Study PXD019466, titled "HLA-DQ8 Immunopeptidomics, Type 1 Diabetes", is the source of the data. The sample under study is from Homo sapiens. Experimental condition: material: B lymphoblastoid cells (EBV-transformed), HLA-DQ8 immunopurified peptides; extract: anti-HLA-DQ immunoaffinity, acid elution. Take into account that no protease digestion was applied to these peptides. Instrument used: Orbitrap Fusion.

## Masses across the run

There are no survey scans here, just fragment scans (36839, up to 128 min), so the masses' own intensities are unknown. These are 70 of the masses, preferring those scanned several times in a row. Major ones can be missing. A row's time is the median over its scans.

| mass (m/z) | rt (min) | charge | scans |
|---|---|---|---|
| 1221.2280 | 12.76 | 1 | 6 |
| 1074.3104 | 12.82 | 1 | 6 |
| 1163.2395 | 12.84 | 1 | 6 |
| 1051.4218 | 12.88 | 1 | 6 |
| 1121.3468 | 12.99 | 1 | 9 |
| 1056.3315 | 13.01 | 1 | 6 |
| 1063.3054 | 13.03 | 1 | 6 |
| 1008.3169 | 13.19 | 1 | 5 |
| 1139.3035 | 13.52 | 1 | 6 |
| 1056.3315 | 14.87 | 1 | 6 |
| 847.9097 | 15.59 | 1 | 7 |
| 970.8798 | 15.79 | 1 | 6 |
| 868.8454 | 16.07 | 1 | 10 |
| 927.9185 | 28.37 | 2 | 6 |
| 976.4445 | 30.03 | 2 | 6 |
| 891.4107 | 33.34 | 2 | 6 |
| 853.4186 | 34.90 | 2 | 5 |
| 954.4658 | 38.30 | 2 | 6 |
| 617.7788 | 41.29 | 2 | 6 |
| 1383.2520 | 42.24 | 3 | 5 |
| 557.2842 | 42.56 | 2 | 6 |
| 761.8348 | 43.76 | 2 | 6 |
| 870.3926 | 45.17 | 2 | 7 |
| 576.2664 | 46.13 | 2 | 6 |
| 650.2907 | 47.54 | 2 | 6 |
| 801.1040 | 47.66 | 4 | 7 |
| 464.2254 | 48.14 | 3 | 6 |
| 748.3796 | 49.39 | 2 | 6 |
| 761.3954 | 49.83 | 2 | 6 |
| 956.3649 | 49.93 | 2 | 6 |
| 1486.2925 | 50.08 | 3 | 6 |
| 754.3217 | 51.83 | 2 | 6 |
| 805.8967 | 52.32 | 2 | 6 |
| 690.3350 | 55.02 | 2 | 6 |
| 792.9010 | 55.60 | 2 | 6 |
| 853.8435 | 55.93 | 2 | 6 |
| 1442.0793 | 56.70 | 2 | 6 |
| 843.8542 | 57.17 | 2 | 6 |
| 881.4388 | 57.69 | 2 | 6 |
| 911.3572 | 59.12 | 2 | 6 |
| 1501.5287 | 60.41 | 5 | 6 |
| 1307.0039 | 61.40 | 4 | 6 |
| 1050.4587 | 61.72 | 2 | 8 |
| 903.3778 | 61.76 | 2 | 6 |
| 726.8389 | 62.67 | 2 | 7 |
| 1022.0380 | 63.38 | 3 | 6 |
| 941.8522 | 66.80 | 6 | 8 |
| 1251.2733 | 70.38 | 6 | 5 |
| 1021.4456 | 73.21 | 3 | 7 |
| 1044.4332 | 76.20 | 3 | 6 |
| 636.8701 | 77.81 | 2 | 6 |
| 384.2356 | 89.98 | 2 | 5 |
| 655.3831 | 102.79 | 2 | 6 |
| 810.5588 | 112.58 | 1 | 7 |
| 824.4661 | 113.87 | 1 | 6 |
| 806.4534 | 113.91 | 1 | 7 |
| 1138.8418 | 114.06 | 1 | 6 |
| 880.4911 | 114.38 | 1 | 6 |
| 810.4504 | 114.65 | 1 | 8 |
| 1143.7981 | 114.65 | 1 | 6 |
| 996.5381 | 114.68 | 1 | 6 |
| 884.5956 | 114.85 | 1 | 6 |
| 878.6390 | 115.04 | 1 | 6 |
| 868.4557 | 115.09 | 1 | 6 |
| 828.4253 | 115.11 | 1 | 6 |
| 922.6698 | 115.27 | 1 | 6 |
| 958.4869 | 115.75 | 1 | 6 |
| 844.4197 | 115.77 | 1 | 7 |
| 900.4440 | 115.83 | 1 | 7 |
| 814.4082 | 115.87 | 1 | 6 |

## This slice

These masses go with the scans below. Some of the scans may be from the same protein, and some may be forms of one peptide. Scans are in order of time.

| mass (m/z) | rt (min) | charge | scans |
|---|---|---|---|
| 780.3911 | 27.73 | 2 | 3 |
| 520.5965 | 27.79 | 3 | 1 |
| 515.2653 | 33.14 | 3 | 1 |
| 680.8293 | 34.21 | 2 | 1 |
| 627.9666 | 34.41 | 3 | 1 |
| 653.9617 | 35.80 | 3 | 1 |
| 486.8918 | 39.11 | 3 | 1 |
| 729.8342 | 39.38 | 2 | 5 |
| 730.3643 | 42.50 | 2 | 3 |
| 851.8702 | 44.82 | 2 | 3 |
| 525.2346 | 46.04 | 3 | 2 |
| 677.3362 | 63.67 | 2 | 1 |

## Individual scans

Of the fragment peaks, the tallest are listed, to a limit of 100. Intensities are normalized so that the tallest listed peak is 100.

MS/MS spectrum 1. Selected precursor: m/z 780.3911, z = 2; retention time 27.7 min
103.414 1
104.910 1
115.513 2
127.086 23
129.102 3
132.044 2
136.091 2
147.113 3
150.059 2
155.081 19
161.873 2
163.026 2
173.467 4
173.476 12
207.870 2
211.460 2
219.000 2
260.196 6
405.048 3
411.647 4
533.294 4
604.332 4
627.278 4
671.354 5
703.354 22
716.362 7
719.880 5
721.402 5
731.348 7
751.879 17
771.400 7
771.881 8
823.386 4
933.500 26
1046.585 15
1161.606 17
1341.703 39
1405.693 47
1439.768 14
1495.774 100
Call: GPPM[+15.9949]DISNKASGEIK
Confidence: 99%
Protein: Transmembrane 9 superfamily member 2 (TM9SF2, Q99805)
Peak annotations:
ion	m/z
a2	127.086
y1-H2O	129.102
y1	147.113
b2	155.081
y2	260.196
y5	533.294
y6	604.332
b6	627.278
y13-CH4SO(2+)	671.354
y13(2+)	703.354
y14-CH4SO(2+)	719.880
y14(2+)	751.879
prec-NH3(2+)	771.881
y9	933.500
y10	1046.585
y11	1161.606
y13-CH4SO	1341.703
y13	1405.693

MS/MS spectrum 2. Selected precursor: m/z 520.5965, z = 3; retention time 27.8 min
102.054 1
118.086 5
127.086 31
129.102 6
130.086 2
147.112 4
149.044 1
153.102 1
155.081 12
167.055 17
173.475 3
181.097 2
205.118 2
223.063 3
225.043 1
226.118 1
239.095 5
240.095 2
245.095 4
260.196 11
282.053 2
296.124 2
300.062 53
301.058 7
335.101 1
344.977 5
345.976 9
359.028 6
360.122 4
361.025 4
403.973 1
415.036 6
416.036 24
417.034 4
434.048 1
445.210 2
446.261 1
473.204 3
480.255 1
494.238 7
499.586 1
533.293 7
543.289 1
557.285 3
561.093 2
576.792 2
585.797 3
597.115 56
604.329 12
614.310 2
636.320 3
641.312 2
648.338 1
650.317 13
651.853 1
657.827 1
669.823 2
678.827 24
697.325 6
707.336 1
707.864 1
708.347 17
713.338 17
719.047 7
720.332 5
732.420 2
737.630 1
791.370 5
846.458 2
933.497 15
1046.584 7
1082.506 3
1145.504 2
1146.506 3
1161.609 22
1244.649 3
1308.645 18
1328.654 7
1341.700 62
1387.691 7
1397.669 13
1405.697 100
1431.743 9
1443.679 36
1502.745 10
Same neutral mass as scan 1, in a different charge state and at about the same time. Recurring here: scan 1's y1, y2, y5, y6, y9, y10, y11 and y13.
Call: GPPM[+15.9949]DISNKASGEIK
Confidence: 99%
Protein: Transmembrane 9 superfamily member 2 (TM9SF2, Q99805)
Peak annotations:
ion	m/z
E immonium	102.054
a2	127.086
y1-H2O	129.102
y1-NH3	130.086
y1	147.112
b2	155.081
y2	260.196
int. PM[+15.9949]D	360.122
y4	446.261
int. PM[+15.9949]DI	473.204
y5	533.293
y6	604.329
b7-CH4SO	650.317
b14(2+)	707.336
y7	732.420
y9	933.497
y10	1046.584
y11	1161.609
y12-CH4SO	1244.649
y12	1308.645
y13-CH4SO	1341.700
y13-H2O	1387.691
y13	1405.697
y14	1502.745

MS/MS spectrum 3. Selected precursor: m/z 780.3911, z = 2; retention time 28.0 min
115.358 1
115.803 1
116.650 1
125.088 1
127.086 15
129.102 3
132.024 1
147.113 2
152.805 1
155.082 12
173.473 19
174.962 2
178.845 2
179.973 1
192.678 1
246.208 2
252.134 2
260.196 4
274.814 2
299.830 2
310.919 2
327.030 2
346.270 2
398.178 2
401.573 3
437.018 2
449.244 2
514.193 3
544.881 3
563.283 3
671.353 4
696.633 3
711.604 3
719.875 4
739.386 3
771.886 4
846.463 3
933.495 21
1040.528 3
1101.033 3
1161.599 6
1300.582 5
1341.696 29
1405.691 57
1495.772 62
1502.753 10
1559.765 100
The same precursor as scan 1 and at about the same time. Recurring here: scan 1's b2, y1, y2, y9, y11 and y13.
Call: GPPM[+15.9949]DISNKASGEIK
Confidence: 99%
Protein: Transmembrane 9 superfamily member 2 (TM9SF2, Q99805)
Peak annotations:
ion	m/z
a2	127.086
y1-H2O	129.102
y1	147.113
b2	155.082
b3	252.134
y2	260.196
b5	514.193
b6-CH4SO	563.283
prec-NH3(2+)	771.886
y8	846.463
y9	933.495
y11	1161.599
b13	1300.582
y13-CH4SO	1341.696
y13	1405.691
y14	1502.753
prec	1559.765

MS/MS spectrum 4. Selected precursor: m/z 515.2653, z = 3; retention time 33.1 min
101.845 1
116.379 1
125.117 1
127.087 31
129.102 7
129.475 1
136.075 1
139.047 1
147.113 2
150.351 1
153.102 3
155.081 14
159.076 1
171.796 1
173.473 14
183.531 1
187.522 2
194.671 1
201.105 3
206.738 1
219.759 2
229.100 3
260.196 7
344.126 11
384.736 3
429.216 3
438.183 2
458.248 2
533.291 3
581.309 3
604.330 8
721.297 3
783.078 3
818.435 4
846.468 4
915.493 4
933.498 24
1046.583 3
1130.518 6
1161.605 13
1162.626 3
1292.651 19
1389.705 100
Against scan 1, this peptide measures about 15.99 Da lighter. Shared peaks include scan 1's b2, y1, y2, y5, y6, y9, y10 and y11. Moved by the same mass: that scan's y13 to 1389.705.
Call: GPPMDISNKASGEIK
Confidence: 99%
Protein: Transmembrane 9 superfamily member 2 (TM9SF2, Q99805)
Peak annotations:
ion	m/z
a2	127.087
y1-H2O	129.102
y1	147.113
b2	155.081
int. AS	159.076
int. PM-CO	201.105
int. PM	229.100
y2	260.196
int. PMD	344.126
y9-H2O(2+)	458.248
y5	533.291
y11(2+)	581.309
y6	604.330
y8	846.468
y9-H2O	915.493
y9	933.498
y10	1046.583
y11	1161.605
y12	1292.651
y13	1389.705

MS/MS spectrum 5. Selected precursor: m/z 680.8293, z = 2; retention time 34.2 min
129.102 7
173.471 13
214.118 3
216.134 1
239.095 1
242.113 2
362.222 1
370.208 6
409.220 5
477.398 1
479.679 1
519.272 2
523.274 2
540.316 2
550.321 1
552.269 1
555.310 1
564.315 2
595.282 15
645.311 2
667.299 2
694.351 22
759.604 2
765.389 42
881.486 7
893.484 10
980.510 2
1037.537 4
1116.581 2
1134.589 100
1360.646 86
Call: [-17.0265]-QDPGSKAVADRYA
Confidence: 99%
Protein: Ephrin-A5 (EFNA5, P52803)
Peak annotations:
ion	m/z
int. SK	216.134
int. PGS	242.113
int. PGSK	370.208
y3	409.220
y10(2+)	519.272
int. PGSKAV	540.316
y5	595.282
b7	667.299
y6	694.351
y7	765.389
y8	893.484
y9	980.510
y10	1037.537
y11-H2O	1116.581
y11	1134.589
prec	1360.646

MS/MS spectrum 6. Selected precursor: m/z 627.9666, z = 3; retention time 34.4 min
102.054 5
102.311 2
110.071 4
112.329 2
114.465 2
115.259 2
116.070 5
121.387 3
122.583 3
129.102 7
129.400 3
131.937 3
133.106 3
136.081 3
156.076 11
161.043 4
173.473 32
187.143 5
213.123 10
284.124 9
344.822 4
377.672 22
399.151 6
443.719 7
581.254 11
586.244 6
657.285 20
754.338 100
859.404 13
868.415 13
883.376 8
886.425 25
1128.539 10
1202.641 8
Call: VNDKVENSLEPADDTVH
Confidence: 90%
Protein: Ephrin-A5 (EFNA5, P52803)
Peak annotations:
ion	m/z
E immonium	102.054
H immonium	110.071
y1	156.076
int. PAD	284.124
y7(2+)	377.672
int. PADD	399.151
b8(2+)	443.719
y5	586.244
y6	657.285
y7	754.338
b8-H2O	868.415
y8	883.376
b8	886.425
b10	1128.539

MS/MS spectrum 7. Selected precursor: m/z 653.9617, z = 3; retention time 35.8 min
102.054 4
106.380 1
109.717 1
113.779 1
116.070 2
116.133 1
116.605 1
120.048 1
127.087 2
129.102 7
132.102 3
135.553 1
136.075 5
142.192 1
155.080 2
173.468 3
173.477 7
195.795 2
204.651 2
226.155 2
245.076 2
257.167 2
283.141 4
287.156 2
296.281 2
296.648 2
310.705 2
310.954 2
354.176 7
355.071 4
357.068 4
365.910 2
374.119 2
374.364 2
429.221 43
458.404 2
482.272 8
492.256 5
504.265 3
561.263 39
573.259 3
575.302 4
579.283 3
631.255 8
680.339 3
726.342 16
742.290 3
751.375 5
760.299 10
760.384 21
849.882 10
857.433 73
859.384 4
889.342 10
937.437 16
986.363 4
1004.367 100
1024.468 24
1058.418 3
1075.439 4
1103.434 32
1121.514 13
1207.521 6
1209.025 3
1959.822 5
Call: KEEDEEEDVPGQAKDEL
Confidence: 99%
Protein: Calreticulin (CALR, P27797)
Peak annotations:
ion	m/z
E immonium	102.054
int. PG-CO	127.087
y1	132.102
int. PG	155.080
int. ED	245.076
int. PGQ	283.141
int. PGQA	354.176
int. EED	374.119
y8(2+)	429.221
int. PGQAK	482.272
y4	504.265
y5	575.302
b5	631.255
b6-H2O	742.290
b6	760.299
y7	760.384
y8	857.433
b7	889.342
b8-H2O	986.363
b8	1004.367
a9	1075.439
b9	1103.434
Probably mixed in: SVPSGEASAAFER (2+, m/z 654.32): y6 680.339, y7 751.375, y9 937.437, y10 1024.468, y11 1121.514

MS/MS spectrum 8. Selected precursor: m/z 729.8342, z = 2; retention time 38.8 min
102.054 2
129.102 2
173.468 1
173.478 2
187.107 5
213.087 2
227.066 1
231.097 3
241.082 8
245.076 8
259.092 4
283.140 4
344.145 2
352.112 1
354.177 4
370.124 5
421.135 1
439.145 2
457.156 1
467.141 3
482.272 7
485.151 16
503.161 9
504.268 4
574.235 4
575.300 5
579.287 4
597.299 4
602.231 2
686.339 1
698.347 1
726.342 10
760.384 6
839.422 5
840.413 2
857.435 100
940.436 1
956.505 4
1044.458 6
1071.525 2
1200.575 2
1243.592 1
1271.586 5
Relative to scan 7, the neutral mass is about 501.21 Da lighter. Shared peaks include scan 7's y4, y5, y7 and y8. Shifted by that mass: that scan's b6 to 259.092 (b2 here), b8 to 503.161 (b4 here), b9 to 602.231 (b5 here).
Call: EEEDVPGQAKDEL
Confidence: 99%
Protein: Calreticulin (CALR, P27797)
Peak annotations:
ion	m/z
a1	102.054
int. ED-H2O	227.066
a2	231.097
b2-H2O	241.082
int. ED	245.076
b2	259.092
int. PGQ	283.140
int. EDV	344.145
int. PGQA	354.177
b3-H2O	370.124
int. PGQAK	482.272
b4-H2O	485.151
b4	503.161
y4	504.268
a5	574.235
y5	575.300
int. PGQAKD	597.299
b5	602.231
y6-NH3	686.339
y7	760.384
y8-H2O	839.422
y8-NH3	840.413
y8	857.435
y9	956.505
y10	1071.525
y11	1200.575

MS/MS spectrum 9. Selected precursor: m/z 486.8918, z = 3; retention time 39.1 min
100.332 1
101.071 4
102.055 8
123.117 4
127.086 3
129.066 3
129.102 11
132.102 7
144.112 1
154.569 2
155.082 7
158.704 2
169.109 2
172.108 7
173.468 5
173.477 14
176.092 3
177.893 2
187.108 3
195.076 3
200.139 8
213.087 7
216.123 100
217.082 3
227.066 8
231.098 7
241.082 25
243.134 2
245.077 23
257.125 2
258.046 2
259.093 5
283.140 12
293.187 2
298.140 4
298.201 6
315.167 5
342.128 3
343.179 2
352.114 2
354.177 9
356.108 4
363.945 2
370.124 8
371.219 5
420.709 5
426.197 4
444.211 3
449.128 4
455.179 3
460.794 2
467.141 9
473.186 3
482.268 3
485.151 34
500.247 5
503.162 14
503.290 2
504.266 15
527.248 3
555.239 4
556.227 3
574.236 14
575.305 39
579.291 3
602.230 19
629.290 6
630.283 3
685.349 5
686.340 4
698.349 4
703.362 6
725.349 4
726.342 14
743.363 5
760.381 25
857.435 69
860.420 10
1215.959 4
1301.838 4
The same neutral mass as scan 8, at another charge and at about the same time. Shared peaks include that scan's b2, b4, b5, y4, y5, y7 and y8.
Call: EEEDVPGQAKDEL
Confidence: 99%
Protein: Calreticulin (CALR, P27797)
Peak annotations:
ion	m/z
Q immonium	101.071
a1	102.055
int. PG-CO	127.086
y1	132.102
int. PG	155.082
int. AK	200.139
int. ED-CO	217.082
int. ED-H2O	227.066
a2	231.098
b2-H2O	241.082
y2-H2O	243.134
int. ED	245.077
int. GQA	257.125
b2	259.093
int. PGQ	283.140
int. AKD	315.167
y6-H2O(2+)	343.179
int. PGQA	354.177
b3-H2O	370.124
y8-NH3(2+)	420.709
int. AKDE	444.211
int. EEDV	473.186
b4-H2O	485.151
b4	503.162
y4	504.266
a5	574.236
y5	575.305
b5	602.230
y6-H2O	685.349
y6-NH3	686.340
y6	703.362
y7-NH3	743.363
y7	760.381
y8	857.435

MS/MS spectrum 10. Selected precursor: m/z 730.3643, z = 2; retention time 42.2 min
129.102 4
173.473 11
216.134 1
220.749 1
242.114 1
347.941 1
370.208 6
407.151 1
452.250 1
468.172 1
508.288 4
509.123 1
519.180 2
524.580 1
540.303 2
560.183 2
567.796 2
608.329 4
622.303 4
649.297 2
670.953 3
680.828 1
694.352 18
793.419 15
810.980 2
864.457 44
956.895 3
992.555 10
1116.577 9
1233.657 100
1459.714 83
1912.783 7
Relative to scan 5, this peptide measures about 99.07 Da heavier. Moved by the same mass: that scan's y3 to 508.288 (y4 here), y5 to 694.352 (y6 here), y6 to 793.419 (y7 here), y7 to 864.457 (y8 here), y8 to 992.555 (y9 here).
Call: [-17.0265]-QDPGSKAVADRYAV
Confidence: 99%
Protein: Ephrin-A5 (EFNA5, P52803)
Peak annotations:
ion	m/z
int. SK	216.134
int. PGS	242.114
int. PGSK	370.208
b5	468.172
y4	508.288
y12-H2O(2+)	608.329
b7-H2O	649.297
y6	694.352
y7	793.419
y8	864.457
y9	992.555
y12	1233.657
prec	1459.714

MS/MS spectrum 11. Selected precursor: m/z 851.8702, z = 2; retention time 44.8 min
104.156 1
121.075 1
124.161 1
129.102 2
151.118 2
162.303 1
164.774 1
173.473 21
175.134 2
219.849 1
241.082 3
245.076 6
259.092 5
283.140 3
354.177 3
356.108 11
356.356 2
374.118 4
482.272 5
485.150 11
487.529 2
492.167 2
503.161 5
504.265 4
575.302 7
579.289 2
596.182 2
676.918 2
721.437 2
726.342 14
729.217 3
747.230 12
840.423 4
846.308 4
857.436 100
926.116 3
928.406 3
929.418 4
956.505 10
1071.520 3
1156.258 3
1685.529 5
Compared with scan 8, this peptide measures about 244.07 Da heavier. The peaks in common include that scan's y4, y5, y8, y9 and y10. Moved by the same mass: scan 8's b2 to 503.161 (b4 here), b4 to 747.230 (b6 here).
Call: EDEEEDVPGQAKDEL
Confidence: 99%
Protein: Calreticulin (CALR, P27797)
Peak annotations:
ion	m/z
int. EE-H2O	241.082
b2	245.076
int. EE	259.092
int. PGQ	283.140
int. PGQA	354.177
b3-H2O	356.108
b3	374.118
int. PGQAK	482.272
b4-H2O	485.150
b4	503.161
y4	504.265
y5	575.302
b6-H2O	729.217
b6	747.230
y8	857.436
y9	956.505
y10	1071.520

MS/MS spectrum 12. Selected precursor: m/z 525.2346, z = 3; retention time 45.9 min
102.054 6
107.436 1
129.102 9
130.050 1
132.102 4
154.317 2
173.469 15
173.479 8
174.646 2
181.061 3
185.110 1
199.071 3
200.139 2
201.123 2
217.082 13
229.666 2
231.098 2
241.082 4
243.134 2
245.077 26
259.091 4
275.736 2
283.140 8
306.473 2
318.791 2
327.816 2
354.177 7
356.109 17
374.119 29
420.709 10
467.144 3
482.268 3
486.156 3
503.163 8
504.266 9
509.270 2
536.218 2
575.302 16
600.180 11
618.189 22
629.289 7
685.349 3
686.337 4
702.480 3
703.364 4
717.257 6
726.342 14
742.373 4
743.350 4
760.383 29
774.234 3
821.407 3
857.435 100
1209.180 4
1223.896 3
Relative to scan 8, this peptide measures about 115.03 Da heavier. The peaks in common include scan 8's y4, y5, y7 and y8. Moved by the same mass: that scan's b2 to 374.119 (b3 here), b4 to 618.189 (b5 here), b5 to 717.257 (b6 here).
Call: DEEEDVPGQAKDEL
Confidence: 99%
Protein: Calreticulin (CALR, P27797)
Peak annotations:
ion	m/z
E immonium	102.054
y1	132.102
int. AK	200.139
a2	217.082
int. EE-CO	231.098
int. EE-H2O	241.082
y2-H2O	243.134
b2	245.077
int. EE	259.091
int. PGQ	283.140
int. PGQA	354.177
b3-H2O	356.109
b3	374.119
y8-NH3(2+)	420.709
int. PGQAK	482.268
b4	503.163
y4	504.266
y5	575.302
b5-H2O	600.180
b5	618.189
y6-H2O	685.349
y6-NH3	686.337
y6	703.364
b6	717.257
y7-H2O	742.373
y7-NH3	743.350
y7	760.383
y8	857.435

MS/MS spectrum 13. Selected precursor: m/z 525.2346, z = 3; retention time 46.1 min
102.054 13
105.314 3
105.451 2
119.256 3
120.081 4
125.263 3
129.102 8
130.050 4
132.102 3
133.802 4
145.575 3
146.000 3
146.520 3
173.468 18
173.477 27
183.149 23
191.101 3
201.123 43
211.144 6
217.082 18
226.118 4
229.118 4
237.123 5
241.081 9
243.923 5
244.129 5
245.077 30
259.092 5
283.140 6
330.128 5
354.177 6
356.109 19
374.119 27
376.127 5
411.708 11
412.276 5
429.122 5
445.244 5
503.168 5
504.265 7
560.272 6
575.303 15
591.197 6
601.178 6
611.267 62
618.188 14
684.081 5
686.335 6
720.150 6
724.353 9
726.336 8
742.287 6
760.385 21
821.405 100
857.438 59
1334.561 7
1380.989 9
Same precursor as scan 12 and at about the same time. Recurring here: scan 12's b3, b4, b5, y1, y4, y5, y7 and y8.
Call: DEEEDVPGQAKDEL
Confidence: 99%
Protein: Calreticulin (CALR, P27797)
Peak annotations:
ion	m/z
E immonium	102.054
y1	132.102
a2	217.082
b2	245.077
int. PGQ	283.140
int. PGQA	354.177
b3-H2O	356.109
b3	374.119
b4	503.168
y4	504.265
y5	575.303
b5	618.188
y6-NH3	686.335
y7	760.385
y8	857.438

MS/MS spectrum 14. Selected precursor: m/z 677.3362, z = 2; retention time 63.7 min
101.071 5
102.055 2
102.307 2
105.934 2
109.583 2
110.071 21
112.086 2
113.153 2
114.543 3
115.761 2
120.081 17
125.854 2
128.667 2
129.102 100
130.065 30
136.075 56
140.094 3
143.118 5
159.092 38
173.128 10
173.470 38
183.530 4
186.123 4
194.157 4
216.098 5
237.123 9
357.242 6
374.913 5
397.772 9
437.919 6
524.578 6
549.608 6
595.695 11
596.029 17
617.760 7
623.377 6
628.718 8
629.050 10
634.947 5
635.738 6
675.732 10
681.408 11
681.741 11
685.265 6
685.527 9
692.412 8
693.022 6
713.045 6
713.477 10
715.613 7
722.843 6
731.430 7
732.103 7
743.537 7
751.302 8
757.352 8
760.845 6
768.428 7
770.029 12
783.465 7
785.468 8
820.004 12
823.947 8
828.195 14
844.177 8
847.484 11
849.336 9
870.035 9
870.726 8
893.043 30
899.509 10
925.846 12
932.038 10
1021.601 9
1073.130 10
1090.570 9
Call: unassigned

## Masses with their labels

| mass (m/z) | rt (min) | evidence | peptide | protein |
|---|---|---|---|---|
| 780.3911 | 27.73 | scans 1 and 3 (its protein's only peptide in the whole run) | GPPM[+15.9949]DISNKASGEIK | TM9SF2 (rests on one peptide) |
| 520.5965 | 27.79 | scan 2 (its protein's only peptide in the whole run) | GPPM[+15.9949]DISNKASGEIK | TM9SF2 (rests on one peptide) |
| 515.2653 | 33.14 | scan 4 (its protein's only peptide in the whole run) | GPPMDISNKASGEIK | TM9SF2 (rests on one peptide) |
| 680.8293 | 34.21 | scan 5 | [-17.0265]-QDPGSKAVADRYA | EFNA5 |
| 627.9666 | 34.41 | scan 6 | VNDKVENSLEPADDTVH | EFNA5 |
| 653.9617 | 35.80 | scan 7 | KEEDEEEDVPGQAKDEL | CALR |
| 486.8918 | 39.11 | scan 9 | EEEDVPGQAKDEL | CALR |
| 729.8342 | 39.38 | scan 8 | EEEDVPGQAKDEL | CALR |
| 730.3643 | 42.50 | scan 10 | [-17.0265]-QDPGSKAVADRYAV | EFNA5 |
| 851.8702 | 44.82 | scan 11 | EDEEEDVPGQAKDEL | CALR |
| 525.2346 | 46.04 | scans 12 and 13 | DEEEDVPGQAKDEL | CALR |
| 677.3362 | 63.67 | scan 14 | unknown | - |

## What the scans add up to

- Scans 5, 6 and 10: 3 peptides of Ephrin-A5 (EFNA5, P52803). These scans cover residues 21-34 and 177-193 of its 228 residues.
- Scans 7, 8, 9, 11, 12 and 13: 4 peptides of Calreticulin (CALR, P27797). These scans cover residues 401-417 of its 417 residues.